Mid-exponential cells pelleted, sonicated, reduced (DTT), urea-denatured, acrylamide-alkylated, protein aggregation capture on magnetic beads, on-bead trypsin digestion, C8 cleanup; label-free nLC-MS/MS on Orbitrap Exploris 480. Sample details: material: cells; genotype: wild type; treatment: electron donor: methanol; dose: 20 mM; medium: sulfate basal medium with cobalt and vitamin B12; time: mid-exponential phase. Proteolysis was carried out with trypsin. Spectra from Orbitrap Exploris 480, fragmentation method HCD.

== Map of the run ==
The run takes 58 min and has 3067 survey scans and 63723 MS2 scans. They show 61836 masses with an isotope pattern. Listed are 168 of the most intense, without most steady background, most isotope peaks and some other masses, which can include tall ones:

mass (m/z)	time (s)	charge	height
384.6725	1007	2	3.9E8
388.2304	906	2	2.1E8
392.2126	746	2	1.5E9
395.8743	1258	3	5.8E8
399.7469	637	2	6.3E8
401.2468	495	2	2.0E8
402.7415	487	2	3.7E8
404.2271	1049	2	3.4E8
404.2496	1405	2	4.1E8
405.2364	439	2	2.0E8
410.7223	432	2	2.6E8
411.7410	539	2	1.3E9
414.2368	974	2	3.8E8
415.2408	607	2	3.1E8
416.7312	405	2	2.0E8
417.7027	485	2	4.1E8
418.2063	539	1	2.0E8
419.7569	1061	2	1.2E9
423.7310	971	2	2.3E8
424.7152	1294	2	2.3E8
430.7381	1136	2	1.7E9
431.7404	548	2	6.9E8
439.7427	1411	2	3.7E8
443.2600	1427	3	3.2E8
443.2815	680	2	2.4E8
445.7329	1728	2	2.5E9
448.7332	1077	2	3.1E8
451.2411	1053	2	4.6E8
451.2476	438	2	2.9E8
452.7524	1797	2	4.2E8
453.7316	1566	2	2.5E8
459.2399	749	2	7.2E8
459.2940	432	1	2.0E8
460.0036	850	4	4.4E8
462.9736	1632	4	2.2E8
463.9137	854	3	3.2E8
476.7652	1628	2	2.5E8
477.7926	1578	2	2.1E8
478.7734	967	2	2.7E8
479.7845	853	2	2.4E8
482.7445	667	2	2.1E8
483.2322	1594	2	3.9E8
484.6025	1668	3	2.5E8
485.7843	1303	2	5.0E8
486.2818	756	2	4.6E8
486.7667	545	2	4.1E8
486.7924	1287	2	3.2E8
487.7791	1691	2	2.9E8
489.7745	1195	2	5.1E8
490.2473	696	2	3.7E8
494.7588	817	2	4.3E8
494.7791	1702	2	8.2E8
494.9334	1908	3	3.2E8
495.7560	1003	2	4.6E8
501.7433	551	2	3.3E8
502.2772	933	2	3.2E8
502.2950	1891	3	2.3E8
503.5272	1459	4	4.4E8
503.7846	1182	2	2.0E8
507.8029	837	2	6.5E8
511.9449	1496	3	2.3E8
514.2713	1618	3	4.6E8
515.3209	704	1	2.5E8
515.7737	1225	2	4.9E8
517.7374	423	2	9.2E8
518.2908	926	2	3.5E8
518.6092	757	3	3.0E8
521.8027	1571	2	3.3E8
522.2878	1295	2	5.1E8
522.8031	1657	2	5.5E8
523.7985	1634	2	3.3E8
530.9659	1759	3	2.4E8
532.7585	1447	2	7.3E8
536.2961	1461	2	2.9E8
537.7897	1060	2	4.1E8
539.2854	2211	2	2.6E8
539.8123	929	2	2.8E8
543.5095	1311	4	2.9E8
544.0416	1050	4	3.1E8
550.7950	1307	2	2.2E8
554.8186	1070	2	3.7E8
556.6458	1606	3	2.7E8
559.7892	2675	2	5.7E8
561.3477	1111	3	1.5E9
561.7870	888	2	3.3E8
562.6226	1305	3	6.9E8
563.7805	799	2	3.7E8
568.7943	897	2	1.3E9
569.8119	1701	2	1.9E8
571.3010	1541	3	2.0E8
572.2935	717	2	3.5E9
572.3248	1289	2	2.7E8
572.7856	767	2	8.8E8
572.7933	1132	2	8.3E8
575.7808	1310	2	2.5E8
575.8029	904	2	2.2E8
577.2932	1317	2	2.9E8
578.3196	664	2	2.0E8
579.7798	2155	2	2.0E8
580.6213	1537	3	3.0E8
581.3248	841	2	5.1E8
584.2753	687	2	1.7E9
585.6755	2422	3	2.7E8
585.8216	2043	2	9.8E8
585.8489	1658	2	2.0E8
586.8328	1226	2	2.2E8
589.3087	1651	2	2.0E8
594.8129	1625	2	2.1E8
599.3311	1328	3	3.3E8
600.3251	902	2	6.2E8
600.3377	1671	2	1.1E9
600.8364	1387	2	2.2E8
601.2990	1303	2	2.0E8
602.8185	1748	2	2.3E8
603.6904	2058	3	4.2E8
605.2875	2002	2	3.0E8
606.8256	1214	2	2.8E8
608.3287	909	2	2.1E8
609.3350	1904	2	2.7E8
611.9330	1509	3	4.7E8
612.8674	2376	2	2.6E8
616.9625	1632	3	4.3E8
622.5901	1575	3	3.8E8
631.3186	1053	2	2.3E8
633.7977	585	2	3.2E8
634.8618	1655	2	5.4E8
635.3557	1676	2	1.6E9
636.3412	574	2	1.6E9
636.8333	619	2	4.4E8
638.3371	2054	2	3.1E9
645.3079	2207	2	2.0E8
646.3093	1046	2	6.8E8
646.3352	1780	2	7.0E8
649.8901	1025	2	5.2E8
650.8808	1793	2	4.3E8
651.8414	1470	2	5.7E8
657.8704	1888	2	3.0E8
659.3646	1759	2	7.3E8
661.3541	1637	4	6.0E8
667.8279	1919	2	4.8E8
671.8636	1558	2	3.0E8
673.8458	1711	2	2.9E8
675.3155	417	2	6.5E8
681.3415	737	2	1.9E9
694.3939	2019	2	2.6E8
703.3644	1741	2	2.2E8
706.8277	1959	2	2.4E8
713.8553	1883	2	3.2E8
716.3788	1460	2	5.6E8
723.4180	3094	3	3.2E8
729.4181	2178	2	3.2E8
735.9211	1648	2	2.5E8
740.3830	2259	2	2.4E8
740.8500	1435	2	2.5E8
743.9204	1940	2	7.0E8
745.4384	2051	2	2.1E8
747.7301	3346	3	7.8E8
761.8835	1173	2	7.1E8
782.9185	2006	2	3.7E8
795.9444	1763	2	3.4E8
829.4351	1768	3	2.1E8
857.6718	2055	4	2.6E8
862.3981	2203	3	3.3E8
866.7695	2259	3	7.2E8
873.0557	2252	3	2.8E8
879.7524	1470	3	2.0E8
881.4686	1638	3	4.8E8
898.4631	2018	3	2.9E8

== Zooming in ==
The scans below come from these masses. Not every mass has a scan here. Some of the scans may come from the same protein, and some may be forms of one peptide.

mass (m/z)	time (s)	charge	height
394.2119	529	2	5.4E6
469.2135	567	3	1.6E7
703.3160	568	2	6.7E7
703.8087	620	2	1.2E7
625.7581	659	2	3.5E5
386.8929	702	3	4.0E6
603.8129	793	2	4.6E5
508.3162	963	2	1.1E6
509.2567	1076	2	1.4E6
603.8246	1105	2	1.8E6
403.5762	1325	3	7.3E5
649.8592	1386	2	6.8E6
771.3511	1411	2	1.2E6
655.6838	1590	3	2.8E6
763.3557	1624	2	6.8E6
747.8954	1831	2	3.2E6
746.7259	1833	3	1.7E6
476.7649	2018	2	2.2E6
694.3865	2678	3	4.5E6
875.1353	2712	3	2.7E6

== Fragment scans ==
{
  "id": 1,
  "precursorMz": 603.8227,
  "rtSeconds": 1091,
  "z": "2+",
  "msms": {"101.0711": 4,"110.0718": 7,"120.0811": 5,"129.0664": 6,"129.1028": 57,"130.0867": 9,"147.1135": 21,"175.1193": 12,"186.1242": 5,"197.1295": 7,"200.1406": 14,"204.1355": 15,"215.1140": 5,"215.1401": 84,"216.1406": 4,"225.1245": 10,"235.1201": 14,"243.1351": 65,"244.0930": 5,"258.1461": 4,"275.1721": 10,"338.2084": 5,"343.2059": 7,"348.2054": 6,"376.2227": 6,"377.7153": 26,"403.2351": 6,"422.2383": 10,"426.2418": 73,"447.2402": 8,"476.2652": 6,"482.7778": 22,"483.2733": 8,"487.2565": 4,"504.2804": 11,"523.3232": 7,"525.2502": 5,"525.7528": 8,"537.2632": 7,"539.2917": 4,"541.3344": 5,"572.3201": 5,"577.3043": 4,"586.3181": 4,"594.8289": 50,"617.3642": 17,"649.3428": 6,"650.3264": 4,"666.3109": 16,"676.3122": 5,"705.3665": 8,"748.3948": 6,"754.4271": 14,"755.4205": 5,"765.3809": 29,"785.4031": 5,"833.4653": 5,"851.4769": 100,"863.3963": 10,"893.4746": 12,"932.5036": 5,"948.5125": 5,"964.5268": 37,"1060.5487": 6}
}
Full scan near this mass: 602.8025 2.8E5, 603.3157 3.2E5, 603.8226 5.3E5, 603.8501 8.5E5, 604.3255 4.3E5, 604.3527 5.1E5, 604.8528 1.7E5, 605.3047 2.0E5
Top hit: EIAKVEDFAGK - almost certain
Protein: C4-dicarboxylate transporter DctA (C3Y92_04775, A0A4P6HHJ2, Solidesulfovibrio carbinolicus)
Ion assignments: 120.0811 F immonium, 129.1028 y1-H2O, 130.0867 y1-NH3, 147.1135 y1, 186.1242 y2-H2O, 204.1355 y2, 215.1401 a2, 225.1245 b2-H2O, 243.1351 b2, 258.1461 y3-NH3, 275.1721 y3, 422.2383 y4, 447.2402 y8^2+, 523.3232 b5-H2O, 537.2632 y5, 541.3344 b5, 666.3109 y6, 765.3809 y7, 785.4031 b7, 893.4746 y8, 964.5268 y9, 1060.5487 b10
Probable second peptide in the scan: EILPHIQTQK [z=2] - 376.2227 y3, 504.2804 y4, 617.3642 y5, 754.4271 y6, 851.4769 y7

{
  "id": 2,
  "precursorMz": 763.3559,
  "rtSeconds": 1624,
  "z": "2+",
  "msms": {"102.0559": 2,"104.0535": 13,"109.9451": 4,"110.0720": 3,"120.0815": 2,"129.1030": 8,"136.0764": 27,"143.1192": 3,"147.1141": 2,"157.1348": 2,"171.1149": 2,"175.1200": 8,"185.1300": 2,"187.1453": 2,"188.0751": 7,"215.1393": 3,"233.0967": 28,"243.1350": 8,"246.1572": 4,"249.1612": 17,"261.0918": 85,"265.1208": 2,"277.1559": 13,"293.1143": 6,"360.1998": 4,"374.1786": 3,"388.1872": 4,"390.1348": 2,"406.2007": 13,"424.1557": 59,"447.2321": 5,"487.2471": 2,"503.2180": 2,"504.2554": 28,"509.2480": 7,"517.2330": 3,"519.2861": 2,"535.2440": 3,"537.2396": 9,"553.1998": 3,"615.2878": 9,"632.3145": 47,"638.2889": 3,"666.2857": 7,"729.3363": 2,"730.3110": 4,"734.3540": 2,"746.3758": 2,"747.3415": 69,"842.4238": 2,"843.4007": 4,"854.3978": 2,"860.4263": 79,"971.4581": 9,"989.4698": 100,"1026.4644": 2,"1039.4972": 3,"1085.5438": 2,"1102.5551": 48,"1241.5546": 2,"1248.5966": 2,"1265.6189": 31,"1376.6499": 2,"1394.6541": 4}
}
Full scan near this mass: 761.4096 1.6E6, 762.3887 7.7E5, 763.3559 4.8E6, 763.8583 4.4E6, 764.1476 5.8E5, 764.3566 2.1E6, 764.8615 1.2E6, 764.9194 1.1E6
Top hit: MEYLELDQGSNAR - almost certain
Protein: Cell division protein FtsZ (ftsZ, A0A4P6HLA6, Solidesulfovibrio carbinolicus)
Ion assignments: 102.0559 E immonium, 104.0535 M immonium, 136.0764 Y immonium, 175.1200 y1, 215.1393 int. LE-CO, 233.0967 a2, 243.1350 int. LE, 246.1572 y2, 249.1612 int. YL-CO, 261.0918 b2, 265.1208 int. EY-CO, 277.1559 int. YL, 293.1143 int. EY, 360.1998 y3, 374.1786 y7^2+, 388.1872 int. EYL-H2O, 406.2007 int. EYL, 424.1557 b3, 447.2321 y4, 504.2554 y5, 509.2480 a4, 519.2861 int. YLEL, 535.2440 int. EYLE, 537.2396 b4, 615.2878 y6-NH3, 632.3145 y6, 638.2889 a5, 666.2857 b5, 729.3363 y7-H2O, 730.3110 y7-NH3, 747.3415 y7, 842.4238 y8-H2O, 843.4007 y8-NH3, 860.4263 y8, 971.4581 y9-H2O, 989.4698 y9, 1102.5551 y10, 1248.5966 y11-NH3, 1265.6189 y11, 1376.6499 y12-H2O, 1394.6541 y12

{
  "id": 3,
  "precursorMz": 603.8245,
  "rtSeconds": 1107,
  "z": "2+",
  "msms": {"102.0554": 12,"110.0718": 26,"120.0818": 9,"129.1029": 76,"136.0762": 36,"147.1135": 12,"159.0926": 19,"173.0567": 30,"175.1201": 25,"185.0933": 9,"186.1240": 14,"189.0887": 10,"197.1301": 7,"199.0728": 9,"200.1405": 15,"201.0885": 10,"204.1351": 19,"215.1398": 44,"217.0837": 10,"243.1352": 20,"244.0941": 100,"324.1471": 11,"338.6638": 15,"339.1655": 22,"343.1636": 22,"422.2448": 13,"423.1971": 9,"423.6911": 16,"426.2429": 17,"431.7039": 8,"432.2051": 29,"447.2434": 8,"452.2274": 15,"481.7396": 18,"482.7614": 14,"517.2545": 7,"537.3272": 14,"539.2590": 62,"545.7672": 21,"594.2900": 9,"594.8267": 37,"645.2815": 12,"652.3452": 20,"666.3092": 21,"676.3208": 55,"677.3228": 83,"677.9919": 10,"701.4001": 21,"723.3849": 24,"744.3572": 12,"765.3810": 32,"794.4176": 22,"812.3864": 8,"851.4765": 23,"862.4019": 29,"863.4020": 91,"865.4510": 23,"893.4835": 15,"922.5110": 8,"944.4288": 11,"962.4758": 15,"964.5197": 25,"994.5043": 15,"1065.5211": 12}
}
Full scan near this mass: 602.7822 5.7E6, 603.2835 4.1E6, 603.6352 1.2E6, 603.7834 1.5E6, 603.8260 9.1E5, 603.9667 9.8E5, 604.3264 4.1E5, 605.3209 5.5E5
The same precursor as scan 1 and at about the same time. Shared peaks include that scan's y1, y2, y4, y6, y7, y8, y8^2+ and y9.
Top hit: EIAKVEDFAGK - almost certain
Protein: C4-dicarboxylate transporter DctA (C3Y92_04775, A0A4P6HHJ2, Solidesulfovibrio carbinolicus)
Ion assignments: 102.0554 a1, 120.0818 F immonium, 129.1029 y1-H2O, 147.1135 y1, 186.1240 y2-H2O, 204.1351 y2, 215.1398 a2, 243.1352 b2, 422.2448 y4, 447.2434 y8^2+, 482.7614 y9^2+, 594.8267 parent-H2O^2+, 666.3092 y6, 765.3810 y7, 893.4835 y8, 964.5197 y9
Probable second peptide in the scan: DGAVWHSYGGR [z=2] - 173.0567 b2, 175.1201 y1, 244.0941 b3, 343.1636 b4, 452.2274 y4, 539.2590 y5, 676.3208 y6, 862.4019 y7

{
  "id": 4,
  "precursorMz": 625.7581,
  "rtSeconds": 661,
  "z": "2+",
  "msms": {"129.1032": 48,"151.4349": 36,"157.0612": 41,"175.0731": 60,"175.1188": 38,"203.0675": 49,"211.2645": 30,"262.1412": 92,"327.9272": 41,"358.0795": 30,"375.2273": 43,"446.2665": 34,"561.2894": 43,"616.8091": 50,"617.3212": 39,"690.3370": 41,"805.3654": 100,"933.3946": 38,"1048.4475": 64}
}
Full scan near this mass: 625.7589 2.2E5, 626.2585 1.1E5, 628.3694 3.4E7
Top hit: SDDQDEDAIN[Deamidated]K - almost certain
Protein: Adenylate kinase (adk, A0A4P6I2T3, Solidesulfovibrio carbinolicus)
Ion assignments: 129.1032 y1-H2O, 175.0731 a2, 203.0675 b2, 262.1412 y2, 375.2273 y3, 446.2665 y4, 561.2894 y5, 690.3370 y6, 805.3654 y7, 1048.4475 y9

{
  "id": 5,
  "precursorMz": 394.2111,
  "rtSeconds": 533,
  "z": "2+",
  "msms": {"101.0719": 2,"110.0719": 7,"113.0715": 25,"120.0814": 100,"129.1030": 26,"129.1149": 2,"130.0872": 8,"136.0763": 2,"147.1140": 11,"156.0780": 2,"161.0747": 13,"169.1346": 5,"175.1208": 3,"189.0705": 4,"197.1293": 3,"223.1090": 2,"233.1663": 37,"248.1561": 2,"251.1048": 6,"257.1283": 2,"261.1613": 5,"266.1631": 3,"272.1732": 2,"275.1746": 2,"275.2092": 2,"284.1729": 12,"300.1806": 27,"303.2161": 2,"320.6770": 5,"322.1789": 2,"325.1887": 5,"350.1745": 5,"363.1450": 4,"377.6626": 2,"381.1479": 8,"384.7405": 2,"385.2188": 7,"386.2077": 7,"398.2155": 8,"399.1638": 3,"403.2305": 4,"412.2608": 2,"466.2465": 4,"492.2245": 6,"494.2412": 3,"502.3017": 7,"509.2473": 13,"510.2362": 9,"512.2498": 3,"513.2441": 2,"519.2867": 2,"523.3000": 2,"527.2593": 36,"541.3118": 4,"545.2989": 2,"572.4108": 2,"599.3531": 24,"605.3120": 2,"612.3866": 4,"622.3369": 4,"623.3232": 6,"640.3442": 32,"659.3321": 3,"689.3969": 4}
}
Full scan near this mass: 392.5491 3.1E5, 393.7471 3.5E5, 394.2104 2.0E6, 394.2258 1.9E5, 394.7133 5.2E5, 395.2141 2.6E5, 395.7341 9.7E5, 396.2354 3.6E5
Top hit: GMPVQQK - almost certain
Protein: Cell division protein FtsZ (ftsZ, A0A4P6HLA6, Solidesulfovibrio carbinolicus)
Ion assignments: 101.0719 Q immonium, 129.1030 y1-H2O, 130.0872 y1-NH3, 147.1140 y1, 161.0747 a2, 189.0705 b2, 275.1746 y2, 300.1806 y5^2+, 385.2188 y3-H2O, 386.2077 y3-NH3, 403.2305 y3, 502.3017 y4, 513.2441 b5, 599.3531 y5

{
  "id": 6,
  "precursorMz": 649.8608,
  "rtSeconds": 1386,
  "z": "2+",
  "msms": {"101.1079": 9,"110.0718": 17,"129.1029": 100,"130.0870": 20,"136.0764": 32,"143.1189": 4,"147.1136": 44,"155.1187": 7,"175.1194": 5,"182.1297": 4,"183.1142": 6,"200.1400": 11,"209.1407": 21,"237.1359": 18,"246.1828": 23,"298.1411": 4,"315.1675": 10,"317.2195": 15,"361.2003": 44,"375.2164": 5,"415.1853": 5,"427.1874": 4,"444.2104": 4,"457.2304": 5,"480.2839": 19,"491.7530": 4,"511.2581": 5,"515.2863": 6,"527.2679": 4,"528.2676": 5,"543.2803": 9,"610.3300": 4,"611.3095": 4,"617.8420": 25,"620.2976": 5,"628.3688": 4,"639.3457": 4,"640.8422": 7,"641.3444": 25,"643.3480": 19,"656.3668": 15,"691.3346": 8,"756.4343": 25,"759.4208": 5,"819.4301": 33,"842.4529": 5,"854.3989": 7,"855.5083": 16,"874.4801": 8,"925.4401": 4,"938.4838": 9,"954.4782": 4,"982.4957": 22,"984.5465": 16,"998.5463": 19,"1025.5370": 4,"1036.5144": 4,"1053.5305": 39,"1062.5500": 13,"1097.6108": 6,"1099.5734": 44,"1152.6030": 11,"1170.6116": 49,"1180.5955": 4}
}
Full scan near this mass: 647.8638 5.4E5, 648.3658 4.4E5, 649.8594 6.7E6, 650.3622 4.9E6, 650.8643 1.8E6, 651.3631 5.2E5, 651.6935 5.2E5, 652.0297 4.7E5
Top hit: KADEVLYYAVK - almost certain
Protein: Cell division protein FtsZ (ftsZ, A0A4P6HLA6, Solidesulfovibrio carbinolicus)
Ion assignments: 101.1079 a1, 129.1029 y1-H2O, 130.0870 y1-NH3, 136.0764 Y immonium, 147.1136 y1, 182.1297 b2-H2O, 183.1142 b2-NH3, 200.1400 b2, 246.1828 y2, 298.1411 b3-NH3, 315.1675 b3, 317.2195 y3, 415.1853 int. ADEV, 427.1874 b4-NH3, 444.2104 b4, 457.2304 int. DEVL, 480.2839 y4, 491.7530 b8^2+, 511.2581 int. LYYA, 515.2863 a5, 527.2679 b9^2+, 543.2803 b5, 628.3688 a6, 641.3444 parent-NH3^2+, 643.3480 y5, 656.3668 b6, 756.4343 y6, 819.4301 b7, 855.5083 y7, 982.4957 b8, 984.5465 y8, 1025.5370 a9, 1053.5305 b9, 1099.5734 y9, 1152.6030 b10, 1170.6116 y10

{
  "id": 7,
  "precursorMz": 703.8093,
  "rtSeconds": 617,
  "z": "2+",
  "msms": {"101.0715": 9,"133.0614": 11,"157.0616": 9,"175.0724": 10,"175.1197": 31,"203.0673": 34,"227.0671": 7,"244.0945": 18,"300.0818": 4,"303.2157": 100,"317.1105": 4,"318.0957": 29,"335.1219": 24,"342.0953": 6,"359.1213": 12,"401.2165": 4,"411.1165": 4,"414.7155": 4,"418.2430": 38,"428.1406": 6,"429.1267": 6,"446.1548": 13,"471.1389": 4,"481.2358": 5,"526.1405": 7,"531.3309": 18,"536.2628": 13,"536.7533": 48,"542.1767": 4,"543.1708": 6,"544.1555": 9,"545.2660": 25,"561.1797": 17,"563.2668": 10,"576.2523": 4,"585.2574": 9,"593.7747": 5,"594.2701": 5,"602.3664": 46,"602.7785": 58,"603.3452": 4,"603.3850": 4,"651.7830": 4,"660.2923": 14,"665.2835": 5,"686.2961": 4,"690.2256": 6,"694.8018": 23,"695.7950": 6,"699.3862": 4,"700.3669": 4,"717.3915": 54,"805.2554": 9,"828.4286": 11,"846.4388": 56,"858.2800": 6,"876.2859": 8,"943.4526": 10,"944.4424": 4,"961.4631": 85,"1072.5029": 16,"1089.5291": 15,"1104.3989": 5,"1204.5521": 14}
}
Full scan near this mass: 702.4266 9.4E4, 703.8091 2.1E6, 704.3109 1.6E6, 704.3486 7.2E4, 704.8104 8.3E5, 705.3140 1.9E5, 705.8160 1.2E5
Against scan 4, the neutral mass is about 156.10 Da heavier. Recurring here: that scan's b2. Moved by the same mass: scan 4's y2 to 418.2430 (y3 here), y3 to 531.3309 (y4 here), y4 to 602.3664 (y5 here), y5 to 717.3915 (y6 here), y6 to 846.4388 (y7 here).
Top hit: SDDQDEDAIN[Deamidated]KR - almost certain
Protein: Adenylate kinase (adk, A0A4P6I2T3, Solidesulfovibrio carbinolicus)
Ion assignments: 101.0715 Q immonium, 175.0724 a2, 175.1197 y1, 203.0673 b2, 244.0945 int. DQ, 300.0818 b3-H2O, 303.2157 y2, 318.0957 b3, 359.1213 int. DDQ, 401.2165 y3-NH3, 414.7155 y7-H2O^2+, 418.2430 y3, 428.1406 b4-H2O, 429.1267 b4-NH3, 446.1548 b4, 481.2358 y8^2+, 531.3309 y4, 536.2628 y9-H2O^2+, 536.7533 y9-NH3^2+, 543.1708 b5-H2O, 544.1555 b5-NH3, 545.2660 y9^2+, 561.1797 b5, 593.7747 y10-H2O^2+, 594.2701 y10-NH3^2+, 602.3664 y5, 602.7785 y10^2+, 651.7830 y11-NH3^2+, 660.2923 y11^2+, 690.2256 b6, 694.8018 parent-H2O^2+, 699.3862 y6-H2O, 700.3669 y6-NH3, 717.3915 y6, 805.2554 b7, 828.4286 y7-H2O, 846.4388 y7, 858.2800 b8-H2O, 876.2859 b8, 943.4526 y8-H2O, 944.4424 y8-NH3, 961.4631 y8, 1072.5029 y9-NH3, 1089.5291 y9, 1104.3989 b10, 1204.5521 y10

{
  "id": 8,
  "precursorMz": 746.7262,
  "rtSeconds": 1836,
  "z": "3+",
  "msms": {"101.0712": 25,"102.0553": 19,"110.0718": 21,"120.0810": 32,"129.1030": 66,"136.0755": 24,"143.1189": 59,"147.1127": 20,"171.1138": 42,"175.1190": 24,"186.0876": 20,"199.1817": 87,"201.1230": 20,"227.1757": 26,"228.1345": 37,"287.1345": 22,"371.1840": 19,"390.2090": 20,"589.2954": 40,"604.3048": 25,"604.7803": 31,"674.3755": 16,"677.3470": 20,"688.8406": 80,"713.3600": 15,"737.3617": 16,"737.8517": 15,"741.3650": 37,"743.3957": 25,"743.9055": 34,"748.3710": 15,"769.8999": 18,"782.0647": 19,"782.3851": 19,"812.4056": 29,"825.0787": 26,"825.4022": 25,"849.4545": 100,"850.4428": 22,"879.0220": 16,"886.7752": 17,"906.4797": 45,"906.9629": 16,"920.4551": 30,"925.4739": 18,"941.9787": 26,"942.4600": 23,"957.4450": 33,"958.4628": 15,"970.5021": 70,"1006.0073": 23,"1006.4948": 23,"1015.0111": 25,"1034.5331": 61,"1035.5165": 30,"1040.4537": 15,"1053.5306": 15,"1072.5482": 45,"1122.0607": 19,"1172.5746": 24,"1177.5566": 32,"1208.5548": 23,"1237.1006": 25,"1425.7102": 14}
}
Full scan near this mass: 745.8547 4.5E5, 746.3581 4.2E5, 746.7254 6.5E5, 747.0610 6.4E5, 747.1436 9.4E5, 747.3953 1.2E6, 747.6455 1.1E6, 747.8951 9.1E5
Top hit: GLGAGANPDVGRDAALESIDAIR - highly likely
Protein: Cell division protein FtsZ (ftsZ, A0A4P6HLA6, Solidesulfovibrio carbinolicus)
Ion assignments: 102.0553 E immonium, 143.1189 a2, 171.1138 b2, 175.1190 y1, 186.0876 int. GAG, 228.1345 b3, 674.3755 y6, 743.3957 y14^2+, 849.4545 y16^2+, 906.4797 y17^2+, 941.9787 y18^2+, 970.5021 y19^2+, 1006.0073 y20^2+, 1034.5331 y21^2+
Probable second peptide in the scan: LITGQETVDSGAFKLGDTVQLAHVDQSR [z=4] - 227.1757 b2, 390.2090 y3, 604.3048 y5, 741.3650 y6, 812.4056 y7, 1172.5746 b12, 1425.7102 y13

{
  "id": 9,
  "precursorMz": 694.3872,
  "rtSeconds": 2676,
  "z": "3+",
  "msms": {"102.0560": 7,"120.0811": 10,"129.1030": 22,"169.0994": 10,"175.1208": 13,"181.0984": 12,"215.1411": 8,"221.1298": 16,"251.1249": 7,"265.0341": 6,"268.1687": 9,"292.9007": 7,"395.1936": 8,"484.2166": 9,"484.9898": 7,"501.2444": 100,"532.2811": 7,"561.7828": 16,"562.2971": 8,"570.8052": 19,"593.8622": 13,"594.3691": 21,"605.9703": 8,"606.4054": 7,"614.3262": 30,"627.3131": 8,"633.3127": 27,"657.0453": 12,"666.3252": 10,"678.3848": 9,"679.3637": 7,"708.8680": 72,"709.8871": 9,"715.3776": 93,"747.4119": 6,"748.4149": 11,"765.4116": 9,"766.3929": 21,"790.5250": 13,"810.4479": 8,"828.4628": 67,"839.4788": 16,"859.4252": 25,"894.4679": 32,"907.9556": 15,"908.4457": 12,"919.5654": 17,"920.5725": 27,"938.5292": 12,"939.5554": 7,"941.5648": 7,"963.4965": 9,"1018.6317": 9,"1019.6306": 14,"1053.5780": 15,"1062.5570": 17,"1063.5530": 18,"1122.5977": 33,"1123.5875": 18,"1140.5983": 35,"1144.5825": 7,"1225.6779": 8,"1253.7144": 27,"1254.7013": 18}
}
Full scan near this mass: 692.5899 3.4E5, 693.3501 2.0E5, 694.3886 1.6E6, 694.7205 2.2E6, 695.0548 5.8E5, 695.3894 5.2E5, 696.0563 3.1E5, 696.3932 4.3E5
Top hit: GVQALRDVVDSIITIPNDR - almost certain
Protein: Cell division protein FtsZ (ftsZ, A0A4P6HLA6, Solidesulfovibrio carbinolicus)
Ion assignments: 129.1030 a2, 175.1208 y1, 215.1411 int. IT, 251.1249 y4^2+, 484.2166 y4-NH3, 501.2444 y4, 562.2971 b11-NH3^2+, 570.8052 b11^2+, 614.3262 y5, 715.3776 y6, 810.4479 y7-H2O, 828.4628 y7, 839.4788 b8, 938.5292 b9, 941.5648 y8, 1053.5780 b10, 1122.5977 b11-H2O, 1123.5875 b11-NH3, 1140.5983 b11, 1253.7144 b12

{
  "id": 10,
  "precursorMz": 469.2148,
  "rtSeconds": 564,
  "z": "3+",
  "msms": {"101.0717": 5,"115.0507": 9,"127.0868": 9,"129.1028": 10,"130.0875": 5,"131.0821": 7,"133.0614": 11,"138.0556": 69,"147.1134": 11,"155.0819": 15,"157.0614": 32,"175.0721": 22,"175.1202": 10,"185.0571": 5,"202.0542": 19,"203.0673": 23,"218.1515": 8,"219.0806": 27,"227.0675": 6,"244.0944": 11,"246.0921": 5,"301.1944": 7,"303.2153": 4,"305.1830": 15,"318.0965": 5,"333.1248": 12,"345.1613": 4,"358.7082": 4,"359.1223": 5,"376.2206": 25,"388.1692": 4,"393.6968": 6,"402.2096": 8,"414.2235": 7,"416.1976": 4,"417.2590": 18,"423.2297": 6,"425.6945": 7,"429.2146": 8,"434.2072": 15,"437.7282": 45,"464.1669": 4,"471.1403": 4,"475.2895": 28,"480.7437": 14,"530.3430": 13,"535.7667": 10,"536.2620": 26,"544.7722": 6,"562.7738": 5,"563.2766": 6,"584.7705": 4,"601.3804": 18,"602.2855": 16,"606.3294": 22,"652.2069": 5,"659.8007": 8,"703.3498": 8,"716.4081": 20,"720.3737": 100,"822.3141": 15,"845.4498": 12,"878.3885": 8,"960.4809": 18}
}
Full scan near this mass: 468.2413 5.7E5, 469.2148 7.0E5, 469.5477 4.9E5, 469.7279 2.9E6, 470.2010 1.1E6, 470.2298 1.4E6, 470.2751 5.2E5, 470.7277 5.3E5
Against scan 7, the neutral mass is about 0.98 Da lighter. Shared peaks include scan 7's b2, b3, y1 and y2. Shifted by that mass: scan 7's y3 to 417.2590, y4 to 530.3430, y5 to 601.3804, y6 to 716.4081, y7 to 845.4498.
Top hit: SDDQDEDAINKR - almost certain
Protein: Adenylate kinase (adk, A0A4P6I2T3, Solidesulfovibrio carbinolicus)
Ion assignments: 101.0717 Q immonium, 175.0721 a2, 175.1202 y1, 185.0571 b2-H2O, 203.0673 b2, 301.1944 y5^2+, 303.2153 y2, 318.0965 b3, 358.7082 y6^2+, 359.1223 int. DDQ, 414.2235 y7-H2O^2+, 417.2590 y3, 423.2297 y7^2+, 480.7437 y8^2+, 530.3430 y4, 535.7667 y9-H2O^2+, 536.2620 y9-NH3^2+, 544.7722 y9^2+, 601.3804 y5, 602.2855 y10^2+, 659.8007 y11^2+, 716.4081 y6, 845.4498 y7, 960.4809 y8
Probable second peptide in the scan: AM[Oxidation]NMVASAK [z=2] - 147.1134 y1, 218.1515 y2, 219.0806 b2, 305.1830 y3, 333.1248 b3, 376.2206 y4, 464.1669 b4, 475.2895 y5, 606.3294 y6, 720.3737 y7

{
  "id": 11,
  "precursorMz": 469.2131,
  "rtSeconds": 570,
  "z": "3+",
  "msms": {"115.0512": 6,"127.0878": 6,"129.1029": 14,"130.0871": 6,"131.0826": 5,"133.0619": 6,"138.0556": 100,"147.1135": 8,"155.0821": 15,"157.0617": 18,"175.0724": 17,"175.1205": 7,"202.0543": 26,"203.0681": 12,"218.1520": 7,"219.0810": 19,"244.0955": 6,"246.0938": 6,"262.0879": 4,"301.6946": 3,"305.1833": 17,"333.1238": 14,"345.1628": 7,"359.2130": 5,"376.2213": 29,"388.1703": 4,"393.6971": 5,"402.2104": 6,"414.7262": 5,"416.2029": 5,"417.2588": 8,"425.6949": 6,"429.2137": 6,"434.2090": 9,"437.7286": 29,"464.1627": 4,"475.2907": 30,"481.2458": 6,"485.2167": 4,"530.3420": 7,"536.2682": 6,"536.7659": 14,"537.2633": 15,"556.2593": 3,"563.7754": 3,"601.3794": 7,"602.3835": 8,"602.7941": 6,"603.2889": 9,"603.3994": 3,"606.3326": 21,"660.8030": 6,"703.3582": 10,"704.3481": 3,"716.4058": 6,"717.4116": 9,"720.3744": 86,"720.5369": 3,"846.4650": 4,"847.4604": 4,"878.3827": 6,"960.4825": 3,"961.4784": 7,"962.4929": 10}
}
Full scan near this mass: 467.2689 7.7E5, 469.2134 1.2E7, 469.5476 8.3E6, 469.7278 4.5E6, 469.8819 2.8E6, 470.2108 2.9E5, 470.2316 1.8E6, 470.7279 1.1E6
The same precursor as scan 10 and at about the same time. Shared peaks include scan 10's b2, y1, y3, y4, y5, y6 and y8.
Top hit: SDDQDEDAINKR - highly likely
Protein: Adenylate kinase (adk, A0A4P6I2T3, Solidesulfovibrio carbinolicus)
Ion assignments: 175.0724 a2, 175.1205 y1, 203.0681 b2, 417.2588 y3, 530.3420 y4, 601.3794 y5, 716.4058 y6, 960.4825 y8
Probable second peptide in the scan: AM[Oxidation]NMVASAK [z=2] - 147.1135 y1, 218.1520 y2, 219.0810 b2, 305.1833 y3, 333.1238 b3, 376.2213 y4, 464.1627 b4, 475.2907 y5, 606.3326 y6, 720.3744 y7

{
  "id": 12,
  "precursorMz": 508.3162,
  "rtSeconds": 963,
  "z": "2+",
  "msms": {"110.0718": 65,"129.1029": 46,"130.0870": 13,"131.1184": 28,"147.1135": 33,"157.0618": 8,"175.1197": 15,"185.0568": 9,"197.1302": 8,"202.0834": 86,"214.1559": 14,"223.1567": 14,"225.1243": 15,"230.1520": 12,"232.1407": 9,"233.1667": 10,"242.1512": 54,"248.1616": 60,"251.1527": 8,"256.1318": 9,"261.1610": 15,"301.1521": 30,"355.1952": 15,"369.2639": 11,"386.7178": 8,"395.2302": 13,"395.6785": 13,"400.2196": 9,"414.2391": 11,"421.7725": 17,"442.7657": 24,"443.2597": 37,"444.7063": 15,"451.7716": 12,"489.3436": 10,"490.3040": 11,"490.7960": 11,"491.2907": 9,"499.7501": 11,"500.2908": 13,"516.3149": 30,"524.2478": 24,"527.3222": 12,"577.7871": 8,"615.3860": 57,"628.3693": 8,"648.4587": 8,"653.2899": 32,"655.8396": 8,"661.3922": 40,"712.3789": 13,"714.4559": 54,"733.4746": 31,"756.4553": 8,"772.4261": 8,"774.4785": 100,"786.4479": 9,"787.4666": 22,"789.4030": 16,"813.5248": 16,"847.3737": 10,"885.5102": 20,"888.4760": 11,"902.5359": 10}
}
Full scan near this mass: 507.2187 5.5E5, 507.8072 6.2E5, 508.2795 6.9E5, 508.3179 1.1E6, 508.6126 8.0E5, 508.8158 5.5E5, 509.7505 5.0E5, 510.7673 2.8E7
Top hit: IQLGDKLTK - almost certain
Protein: Cell division protein FtsZ (ftsZ, A0A4P6HLA6, Solidesulfovibrio carbinolicus)
Ion assignments: 129.1029 y1-H2O, 130.0870 y1-NH3, 147.1135 y1, 214.1559 a2, 225.1243 b2-NH3, 230.1520 y2-H2O, 242.1512 b2, 248.1616 y2, 395.2302 b4-NH3, 414.2391 int. LGDK, 442.7657 y8-H2O^2+, 443.2597 y8-NH3^2+, 451.7716 y8^2+, 489.3436 y4, 661.3922 y6, 774.4785 y7, 885.5102 y8-NH3, 902.5359 y8
Probable second peptide in the scan: SNVVVGQAIK [z=2] - 202.0834 b2, 301.1521 b3, 400.2196 b4, 516.3149 y5, 615.3860 y6, 714.4559 y7, 813.5248 y8

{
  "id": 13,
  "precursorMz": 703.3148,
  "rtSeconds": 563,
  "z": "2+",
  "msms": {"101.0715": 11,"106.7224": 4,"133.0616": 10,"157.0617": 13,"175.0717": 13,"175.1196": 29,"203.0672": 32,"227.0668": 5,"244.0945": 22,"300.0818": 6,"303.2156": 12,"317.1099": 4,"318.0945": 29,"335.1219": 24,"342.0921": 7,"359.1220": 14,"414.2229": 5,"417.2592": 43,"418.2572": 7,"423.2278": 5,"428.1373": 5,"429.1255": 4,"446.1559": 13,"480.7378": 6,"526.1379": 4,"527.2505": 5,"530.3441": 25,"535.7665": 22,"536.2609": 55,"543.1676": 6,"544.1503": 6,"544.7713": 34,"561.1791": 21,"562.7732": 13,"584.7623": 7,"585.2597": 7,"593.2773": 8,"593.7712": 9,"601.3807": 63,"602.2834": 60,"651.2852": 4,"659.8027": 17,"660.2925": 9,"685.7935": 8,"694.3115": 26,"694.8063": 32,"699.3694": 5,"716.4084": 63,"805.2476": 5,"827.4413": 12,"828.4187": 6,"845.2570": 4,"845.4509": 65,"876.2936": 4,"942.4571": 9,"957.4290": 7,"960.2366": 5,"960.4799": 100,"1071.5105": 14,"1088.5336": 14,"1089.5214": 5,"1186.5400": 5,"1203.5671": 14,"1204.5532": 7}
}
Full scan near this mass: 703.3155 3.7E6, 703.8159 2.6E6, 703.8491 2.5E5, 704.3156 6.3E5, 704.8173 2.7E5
The same neutral mass as scan 11, at another charge and at about the same time. Recurring here: scan 11's b2, y1, y3, y4, y5, y6 and y8.
Top hit: SDDQDEDAINKR - almost certain
Protein: Adenylate kinase (adk, A0A4P6I2T3, Solidesulfovibrio carbinolicus)
Ion assignments: 101.0715 Q immonium, 175.0717 a2, 175.1196 y1, 203.0672 b2, 244.0945 int. DQ, 300.0818 b3-H2O, 303.2156 y2, 318.0945 b3, 359.1220 int. DDQ, 414.2229 y7-H2O^2+, 417.2592 y3, 423.2278 y7^2+, 429.1255 b4-NH3, 446.1559 b4, 480.7378 y8^2+, 530.3441 y4, 535.7665 y9-H2O^2+, 536.2609 y9-NH3^2+, 543.1676 b5-H2O, 544.1503 b5-NH3, 544.7713 y9^2+, 561.1791 b5, 593.2773 y10-H2O^2+, 593.7712 y10-NH3^2+, 601.3807 y5, 602.2834 y10^2+, 651.2852 y11-NH3^2+, 659.8027 y11^2+, 694.3115 parent-H2O^2+, 694.8063 parent-NH3^2+, 716.4084 y6, 805.2476 b7, 827.4413 y7-H2O, 828.4187 y7-NH3, 845.4509 y7, 876.2936 b8, 960.4799 y8, 1071.5105 y9-NH3, 1088.5336 y9, 1186.5400 y10-NH3, 1203.5671 y10

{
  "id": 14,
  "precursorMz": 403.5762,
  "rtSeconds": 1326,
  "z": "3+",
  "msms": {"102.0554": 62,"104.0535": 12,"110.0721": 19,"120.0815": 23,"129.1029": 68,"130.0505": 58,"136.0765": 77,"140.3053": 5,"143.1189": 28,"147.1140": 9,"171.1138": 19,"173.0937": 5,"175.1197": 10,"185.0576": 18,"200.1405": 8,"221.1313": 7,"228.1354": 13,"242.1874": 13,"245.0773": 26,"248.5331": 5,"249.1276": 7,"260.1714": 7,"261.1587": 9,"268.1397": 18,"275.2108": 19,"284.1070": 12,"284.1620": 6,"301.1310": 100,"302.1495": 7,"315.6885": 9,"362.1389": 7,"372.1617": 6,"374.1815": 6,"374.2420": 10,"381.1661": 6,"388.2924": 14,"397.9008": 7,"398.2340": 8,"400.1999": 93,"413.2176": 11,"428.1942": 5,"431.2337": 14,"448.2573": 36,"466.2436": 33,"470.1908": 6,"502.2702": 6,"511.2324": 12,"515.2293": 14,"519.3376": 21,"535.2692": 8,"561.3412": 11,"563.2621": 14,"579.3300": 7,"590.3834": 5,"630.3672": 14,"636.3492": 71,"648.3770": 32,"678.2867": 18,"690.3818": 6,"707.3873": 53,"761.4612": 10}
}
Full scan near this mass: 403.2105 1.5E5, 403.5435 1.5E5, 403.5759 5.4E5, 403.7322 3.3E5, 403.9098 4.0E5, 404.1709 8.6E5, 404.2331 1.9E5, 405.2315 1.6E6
Top hit: KATFIEMLKK - almost certain
Protein: Cell division protein FtsZ (ftsZ, A0A4P6HLA6, Solidesulfovibrio carbinolicus)
Ion assignments: 102.0554 E immonium, 104.0535 M immonium, 120.0815 F immonium, 129.1029 y1-H2O, 147.1140 y1, 200.1405 b2, 260.1714 y4^2+, 275.2108 y2, 284.1620 b3-NH3, 315.6885 y5-H2O^2+, 388.2924 y3, 397.9008 parent-NH3^3+, 398.2340 parent-NH3^3+ 13C, 431.2337 b4-NH3, 448.2573 b4, 502.2702 int. EMLK, 519.3376 y4, 561.3412 b5, 630.3672 y5-H2O, 648.3770 y5, 690.3818 b6, 761.4612 y6
Probable second peptide in the scan: VAGLFSGR [z=2] - 171.1138 b2, 175.1197 y1, 228.1354 b3, 466.2436 y4, 579.3300 y5, 636.3492 y6, 707.3873 y7

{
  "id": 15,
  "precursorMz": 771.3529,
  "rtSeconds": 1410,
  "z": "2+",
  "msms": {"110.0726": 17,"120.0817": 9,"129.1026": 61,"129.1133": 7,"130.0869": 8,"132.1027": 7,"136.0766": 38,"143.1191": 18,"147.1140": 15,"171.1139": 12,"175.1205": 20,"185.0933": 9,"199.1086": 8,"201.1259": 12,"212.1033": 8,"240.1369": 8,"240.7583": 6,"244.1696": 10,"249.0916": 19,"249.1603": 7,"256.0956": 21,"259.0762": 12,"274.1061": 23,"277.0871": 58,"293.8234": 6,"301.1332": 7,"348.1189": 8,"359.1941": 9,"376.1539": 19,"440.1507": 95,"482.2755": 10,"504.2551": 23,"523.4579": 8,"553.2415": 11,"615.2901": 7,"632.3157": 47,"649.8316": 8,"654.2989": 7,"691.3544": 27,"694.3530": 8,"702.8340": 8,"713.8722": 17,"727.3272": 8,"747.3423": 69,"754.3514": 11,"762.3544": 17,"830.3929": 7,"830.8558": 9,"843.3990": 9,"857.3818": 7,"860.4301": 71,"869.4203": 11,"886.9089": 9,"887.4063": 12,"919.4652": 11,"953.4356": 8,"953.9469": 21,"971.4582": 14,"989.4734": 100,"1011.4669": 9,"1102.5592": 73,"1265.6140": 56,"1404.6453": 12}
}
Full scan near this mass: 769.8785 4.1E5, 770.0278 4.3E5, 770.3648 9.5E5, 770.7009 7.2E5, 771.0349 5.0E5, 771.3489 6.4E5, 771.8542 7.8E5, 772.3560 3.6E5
Against scan 2, this peptide measures about 15.99 Da heavier. Shared peaks include that scan's y1, y5, y6, y7, y8, y9, y10 and y11. Moved by the same mass: that scan's b2 to 277.0871, b3 to 440.1507, b4 to 553.2415.
Top hit: M[Oxidation]EYLELDQGSNAR - almost certain
Protein: Cell division protein FtsZ (ftsZ, A0A4P6HLA6, Solidesulfovibrio carbinolicus)
Ion assignments: 129.1133 R immonium, 136.0766 Y immonium, 175.1205 y1, 249.0916 a2, 259.0762 b2-H2O, 277.0871 b2, 376.1539 b3-CH4SO, 440.1507 b3, 504.2551 y5, 553.2415 b4, 615.2901 y6-NH3, 632.3157 y6, 747.3423 y7, 762.3544 parent-H2O^2+, 843.3990 y8-NH3, 860.4301 y8, 971.4582 y9-H2O, 989.4734 y9, 1102.5592 y10, 1265.6140 y11

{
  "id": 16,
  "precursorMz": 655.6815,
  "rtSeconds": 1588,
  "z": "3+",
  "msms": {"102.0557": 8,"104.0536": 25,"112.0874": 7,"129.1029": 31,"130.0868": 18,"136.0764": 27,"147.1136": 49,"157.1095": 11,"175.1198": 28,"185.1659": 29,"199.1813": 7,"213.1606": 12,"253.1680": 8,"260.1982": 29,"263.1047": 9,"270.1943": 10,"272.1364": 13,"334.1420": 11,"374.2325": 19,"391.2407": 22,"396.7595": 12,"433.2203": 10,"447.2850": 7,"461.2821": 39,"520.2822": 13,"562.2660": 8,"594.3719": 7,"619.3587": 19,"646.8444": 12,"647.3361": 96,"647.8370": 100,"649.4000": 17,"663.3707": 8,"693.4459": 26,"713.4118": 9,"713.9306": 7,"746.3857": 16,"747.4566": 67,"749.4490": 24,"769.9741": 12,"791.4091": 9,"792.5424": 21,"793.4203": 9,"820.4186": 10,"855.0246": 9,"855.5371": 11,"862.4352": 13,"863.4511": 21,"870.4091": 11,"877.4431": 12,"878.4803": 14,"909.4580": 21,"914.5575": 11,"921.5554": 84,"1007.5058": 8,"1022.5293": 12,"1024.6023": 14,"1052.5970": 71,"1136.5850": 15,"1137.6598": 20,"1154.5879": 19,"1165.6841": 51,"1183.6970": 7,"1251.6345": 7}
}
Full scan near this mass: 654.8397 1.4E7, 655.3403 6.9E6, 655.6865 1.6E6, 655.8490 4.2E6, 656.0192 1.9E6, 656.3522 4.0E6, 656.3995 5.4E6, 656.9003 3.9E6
Top hit: VLNSQGNDYNIPAYLRK - highly likely
Protein: Cell division protein FtsZ (ftsZ, A0A4P6HLA6, Solidesulfovibrio carbinolicus)
Ion assignments: 112.0874 R-NH3 immonium, 129.1029 y1-H2O, 130.0868 y1-NH3, 136.0764 Y immonium, 147.1136 y1, 185.1659 a2, 213.1606 b2, 374.2325 y6^2+, 747.4566 y6, 1137.6598 y9
Probable second peptide in the scan: RFEELAYLNR [z=2] - 175.1198 y1, 433.2203 b3, 562.2660 b4, 746.3857 b6, 878.4803 y7, 909.4580 b7, 1136.5850 b9, 1154.5879 y9

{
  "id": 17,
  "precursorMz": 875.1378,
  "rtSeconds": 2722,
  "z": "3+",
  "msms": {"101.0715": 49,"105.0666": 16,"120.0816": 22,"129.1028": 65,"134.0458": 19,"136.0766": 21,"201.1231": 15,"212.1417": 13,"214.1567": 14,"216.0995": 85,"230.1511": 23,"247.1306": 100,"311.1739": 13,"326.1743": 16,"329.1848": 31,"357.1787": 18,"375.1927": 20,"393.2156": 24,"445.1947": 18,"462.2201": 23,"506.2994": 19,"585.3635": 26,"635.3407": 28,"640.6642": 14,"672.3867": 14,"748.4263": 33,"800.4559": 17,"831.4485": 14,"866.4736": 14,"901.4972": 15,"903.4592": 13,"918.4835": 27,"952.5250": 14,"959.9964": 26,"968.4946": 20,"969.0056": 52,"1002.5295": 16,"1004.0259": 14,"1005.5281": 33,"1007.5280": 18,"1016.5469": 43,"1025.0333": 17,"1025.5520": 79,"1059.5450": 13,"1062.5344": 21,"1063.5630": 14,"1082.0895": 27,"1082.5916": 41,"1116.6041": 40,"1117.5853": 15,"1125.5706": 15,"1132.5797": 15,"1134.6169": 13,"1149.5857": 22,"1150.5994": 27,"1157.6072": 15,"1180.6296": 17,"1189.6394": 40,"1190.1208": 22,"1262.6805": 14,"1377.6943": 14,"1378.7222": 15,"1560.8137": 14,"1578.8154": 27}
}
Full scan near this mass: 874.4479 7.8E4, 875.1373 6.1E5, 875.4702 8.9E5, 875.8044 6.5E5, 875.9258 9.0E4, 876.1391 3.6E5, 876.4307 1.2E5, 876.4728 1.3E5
Top hit: TKYIELEGAGSIDSIKETLLSQLD - almost certain
Protein: Adenylate kinase (adk, A0A4P6I2T3, Solidesulfovibrio carbinolicus)
Ion assignments: 101.0715 Q immonium, 134.0458 y1, 136.0766 Y immonium, 201.1231 int. SI, 212.1417 b2-H2O, 216.0995 int. SQ, 230.1511 b2, 247.1306 y2, 311.1739 int. LSQ-H2O, 329.1848 int. LSQ, 357.1787 y3-H2O, 375.1927 y3, 393.2156 b3, 445.1947 y4-NH3, 462.2201 y4, 506.2994 b4, 635.3407 b5, 748.4263 b6, 918.4835 y8, 959.9964 b18-NH3^2+, 968.4946 b18^2+, 1005.5281 b9, 1016.5469 b19-NH3^2+, 1025.0333 b19^2+, 1059.5450 y20^2+, 1062.5344 b10, 1116.6041 b21-NH3^2+, 1149.5857 b11, 1180.6296 b22-NH3^2+, 1262.6805 b12, 1377.6943 b13

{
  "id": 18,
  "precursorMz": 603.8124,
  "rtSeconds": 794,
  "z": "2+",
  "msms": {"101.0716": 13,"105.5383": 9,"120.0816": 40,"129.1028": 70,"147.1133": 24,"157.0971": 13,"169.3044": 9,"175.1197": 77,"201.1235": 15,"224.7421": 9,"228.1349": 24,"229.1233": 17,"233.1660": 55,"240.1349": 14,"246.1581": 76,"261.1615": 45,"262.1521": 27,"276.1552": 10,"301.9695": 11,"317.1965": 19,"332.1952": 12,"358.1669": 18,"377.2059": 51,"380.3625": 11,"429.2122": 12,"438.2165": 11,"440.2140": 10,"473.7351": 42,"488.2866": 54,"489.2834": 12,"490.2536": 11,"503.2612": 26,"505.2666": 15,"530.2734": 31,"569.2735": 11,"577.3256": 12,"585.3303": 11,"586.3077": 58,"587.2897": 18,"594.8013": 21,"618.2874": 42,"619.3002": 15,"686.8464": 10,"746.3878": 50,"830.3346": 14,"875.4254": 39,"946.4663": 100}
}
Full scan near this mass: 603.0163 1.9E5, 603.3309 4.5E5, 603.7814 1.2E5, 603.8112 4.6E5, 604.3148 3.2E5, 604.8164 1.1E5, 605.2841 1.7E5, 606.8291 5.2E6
Top hit: FLAEKDADAAR - almost certain
Protein: Plasmid stabilization protein (C3Y92_20485, A0A4P6HQP0, Solidesulfovibrio carbinolicus)
Ion assignments: 120.0816 F immonium, 175.1197 y1, 233.1660 a2, 246.1581 y2, 261.1615 b2, 317.1965 y3, 332.1952 b3, 429.2122 y8-H2O^2+, 438.2165 y8^2+, 473.7351 y9^2+, 503.2612 y5, 530.2734 y10^2+, 594.8013 parent-H2O^2+, 618.2874 y6, 746.3878 y7, 875.4254 y8, 946.4663 y9

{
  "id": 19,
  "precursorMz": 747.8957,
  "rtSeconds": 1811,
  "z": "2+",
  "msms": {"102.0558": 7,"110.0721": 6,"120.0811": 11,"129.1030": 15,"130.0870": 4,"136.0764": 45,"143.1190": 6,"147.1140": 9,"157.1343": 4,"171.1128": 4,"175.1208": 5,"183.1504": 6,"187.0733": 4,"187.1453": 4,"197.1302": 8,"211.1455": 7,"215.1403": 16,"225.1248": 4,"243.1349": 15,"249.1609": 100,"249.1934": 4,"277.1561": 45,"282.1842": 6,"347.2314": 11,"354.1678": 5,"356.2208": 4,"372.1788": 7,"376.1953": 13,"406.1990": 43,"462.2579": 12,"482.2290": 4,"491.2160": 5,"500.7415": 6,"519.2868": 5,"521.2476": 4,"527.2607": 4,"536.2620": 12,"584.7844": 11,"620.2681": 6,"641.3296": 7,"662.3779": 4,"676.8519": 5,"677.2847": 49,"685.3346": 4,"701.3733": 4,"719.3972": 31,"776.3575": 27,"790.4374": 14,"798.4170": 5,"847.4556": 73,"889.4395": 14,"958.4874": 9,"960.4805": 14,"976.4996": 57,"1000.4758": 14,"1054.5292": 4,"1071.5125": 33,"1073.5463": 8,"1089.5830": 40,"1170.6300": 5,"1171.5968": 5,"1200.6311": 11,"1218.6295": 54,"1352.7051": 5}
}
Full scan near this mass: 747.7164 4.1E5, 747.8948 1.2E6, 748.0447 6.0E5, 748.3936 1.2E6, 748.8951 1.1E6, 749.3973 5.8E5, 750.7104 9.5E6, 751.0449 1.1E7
Top hit: YIELEGAGSIDSIK - almost certain
Protein: Adenylate kinase (adk, A0A4P6I2T3, Solidesulfovibrio carbinolicus)
Ion assignments: 102.0558 E immonium, 129.1030 y1-H2O, 130.0870 y1-NH3, 136.0764 Y immonium, 147.1140 y1, 187.0733 int. EG, 215.1403 int. IE-CO, 225.1248 int. IE-H2O, 243.1349 int. IE, 249.1609 a2, 277.1561 b2, 347.2314 y3, 354.1678 int. ELE-H2O, 356.2208 int. IEL, 372.1788 int. ELE, 406.1990 b3, 462.2579 y4, 519.2868 b4, 662.3779 y6, 719.3972 y7, 790.4374 y8, 847.4556 y9, 958.4874 y10-H2O, 976.4996 y10, 1089.5830 y11, 1218.6295 y12

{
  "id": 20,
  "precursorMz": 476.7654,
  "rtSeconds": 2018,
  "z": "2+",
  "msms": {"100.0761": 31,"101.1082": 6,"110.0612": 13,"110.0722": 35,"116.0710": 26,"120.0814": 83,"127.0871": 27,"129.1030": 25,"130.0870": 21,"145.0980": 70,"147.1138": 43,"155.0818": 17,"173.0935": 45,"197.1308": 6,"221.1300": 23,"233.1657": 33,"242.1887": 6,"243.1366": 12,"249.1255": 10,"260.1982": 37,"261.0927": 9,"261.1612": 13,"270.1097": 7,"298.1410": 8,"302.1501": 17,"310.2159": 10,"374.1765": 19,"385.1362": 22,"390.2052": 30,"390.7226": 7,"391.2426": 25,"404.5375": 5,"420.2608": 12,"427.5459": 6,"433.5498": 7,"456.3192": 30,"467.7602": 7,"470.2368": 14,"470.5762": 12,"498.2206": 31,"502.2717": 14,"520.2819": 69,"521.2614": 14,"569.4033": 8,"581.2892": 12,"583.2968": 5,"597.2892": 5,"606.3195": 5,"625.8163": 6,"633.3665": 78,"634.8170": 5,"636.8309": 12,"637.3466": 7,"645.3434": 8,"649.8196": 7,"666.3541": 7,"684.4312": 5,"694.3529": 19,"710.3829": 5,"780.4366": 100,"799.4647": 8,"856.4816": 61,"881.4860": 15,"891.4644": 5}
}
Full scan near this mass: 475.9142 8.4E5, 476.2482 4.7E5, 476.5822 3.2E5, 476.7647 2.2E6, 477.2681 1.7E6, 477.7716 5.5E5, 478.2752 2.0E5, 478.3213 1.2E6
Top hit: ATFIEMLK - almost certain
Protein: Cell division protein FtsZ (ftsZ, A0A4P6HLA6, Solidesulfovibrio carbinolicus)
Ion assignments: 101.1082 K immonium, 120.0814 F immonium, 129.1030 y1-H2O, 130.0870 y1-NH3, 145.0980 a2, 147.1138 y1, 155.0818 b2-H2O, 173.0935 b2, 221.1300 int. TF-CO, 233.1657 int. FI-CO, 242.1887 y2-H2O, 243.1366 int. IE, 249.1255 int. TF, 260.1982 y2, 261.0927 int. EM, 261.1612 int. FI, 302.1501 b3-H2O, 374.1765 int. IEM, 390.2052 int. FIE, 390.7226 y6^2+, 391.2426 y3, 467.7602 parent-H2O^2+, 502.2717 y4-H2O, 520.2819 y4, 633.3665 y5, 780.4366 y6, 881.4860 y7

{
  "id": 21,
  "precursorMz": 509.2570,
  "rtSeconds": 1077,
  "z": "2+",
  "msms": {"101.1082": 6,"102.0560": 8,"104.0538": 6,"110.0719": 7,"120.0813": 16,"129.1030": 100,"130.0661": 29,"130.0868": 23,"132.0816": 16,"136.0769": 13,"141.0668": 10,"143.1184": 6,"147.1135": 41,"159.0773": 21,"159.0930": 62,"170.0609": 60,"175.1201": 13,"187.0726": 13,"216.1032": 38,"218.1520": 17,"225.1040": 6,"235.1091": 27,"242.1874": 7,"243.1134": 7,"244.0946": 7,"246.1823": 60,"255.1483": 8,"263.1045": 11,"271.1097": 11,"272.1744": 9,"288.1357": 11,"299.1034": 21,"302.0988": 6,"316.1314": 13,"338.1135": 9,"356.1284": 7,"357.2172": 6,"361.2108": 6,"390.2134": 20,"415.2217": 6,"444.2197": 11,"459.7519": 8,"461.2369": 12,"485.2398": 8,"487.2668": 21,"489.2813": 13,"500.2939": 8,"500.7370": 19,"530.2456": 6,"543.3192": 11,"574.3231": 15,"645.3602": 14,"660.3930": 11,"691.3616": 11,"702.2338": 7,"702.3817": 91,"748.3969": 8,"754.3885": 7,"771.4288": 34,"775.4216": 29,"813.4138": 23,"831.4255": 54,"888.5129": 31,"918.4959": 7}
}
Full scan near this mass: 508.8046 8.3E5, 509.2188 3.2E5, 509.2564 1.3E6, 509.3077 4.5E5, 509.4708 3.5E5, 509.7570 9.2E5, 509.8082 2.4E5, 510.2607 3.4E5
Top hit: WEGALNEAK - almost certain
Protein: C4-dicarboxylate transporter DctA (C3Y92_04775, A0A4P6HHJ2, Solidesulfovibrio carbinolicus)
Ion assignments: 101.1082 K immonium, 102.0560 E immonium, 129.1030 y1-H2O, 130.0868 y1-NH3, 147.1135 y1, 159.0930 W immonium, 218.1520 y2, 288.1357 a2, 316.1314 b2, 461.2369 y4, 574.3231 y5, 645.3602 y6, 702.3817 y7, 813.4138 y8-H2O, 831.4255 y8
Probable second peptide in the scan: KLDSVIDVK [z=2] - 242.1874 b2, 246.1823 y2, 357.2172 b3, 361.2108 y3, 543.3192 b5, 660.3930 y6, 771.4288 b7, 775.4216 y7, 888.5129 y8

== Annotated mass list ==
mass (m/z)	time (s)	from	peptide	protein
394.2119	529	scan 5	GMPVQQK	ftsZ
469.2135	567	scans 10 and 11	SDDQDEDAINKR	adk
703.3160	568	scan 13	SDDQDEDAINKR	adk
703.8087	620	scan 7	SDDQDEDAIN[Deamidated]KR	adk
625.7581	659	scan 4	SDDQDEDAIN[Deamidated]K	adk
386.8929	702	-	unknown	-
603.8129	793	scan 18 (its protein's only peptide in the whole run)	FLAEKDADAAR	Plasmid stabilization protein (A0A4P6HQP0) (rests on one peptide)
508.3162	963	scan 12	IQLGDKLTK	ftsZ
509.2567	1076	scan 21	WEGALNEAK	C4-dicarboxylate transporter DctA (A0A4P6HHJ2)
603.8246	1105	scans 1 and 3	EIAKVEDFAGK	C4-dicarboxylate transporter DctA (A0A4P6HHJ2)
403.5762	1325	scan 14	KATFIEMLKK	ftsZ
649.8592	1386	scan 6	KADEVLYYAVK	ftsZ
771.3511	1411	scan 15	M[Oxidation]EYLELDQGSNAR	ftsZ
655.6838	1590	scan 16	VLNSQGNDYNIPAYLRK	ftsZ
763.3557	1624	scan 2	MEYLELDQGSNAR	ftsZ
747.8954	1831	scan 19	YIELEGAGSIDSIK	adk
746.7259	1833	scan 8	GLGAGANPDVGRDAALESIDAIR	ftsZ
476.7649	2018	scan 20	ATFIEMLK	ftsZ
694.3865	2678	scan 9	GVQALRDVVDSIITIPNDR	ftsZ
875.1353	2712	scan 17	TKYIELEGAGSIDSIKETLLSQLD	adk

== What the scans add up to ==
- Scans 1, 3 and 21: 2 peptides of C4-dicarboxylate transporter DctA (C3Y92_04775, A0A4P6HHJ2, Solidesulfovibrio carbinolicus). These scans cover residues 122-132 and 410-418 of its 453 residues.
- Scans 2, 5, 6, 8, 9, 12, 14, 15, 16 and 20: 9 peptides of Cell division protein FtsZ (ftsZ, A0A4P6HLA6, Solidesulfovibrio carbinolicus). These scans cover residues 1-13, 59-90, 150-168, 176-195, 323-329 and 377-393 of its 437 residues.
- Scans 4, 7, 10, 11, 13, 17 and 19: 4 peptides of Adenylate kinase (adk, A0A4P6I2T3, Solidesulfovibrio carbinolicus). These scans cover residues 162-173 and 200-223 of its 223 residues.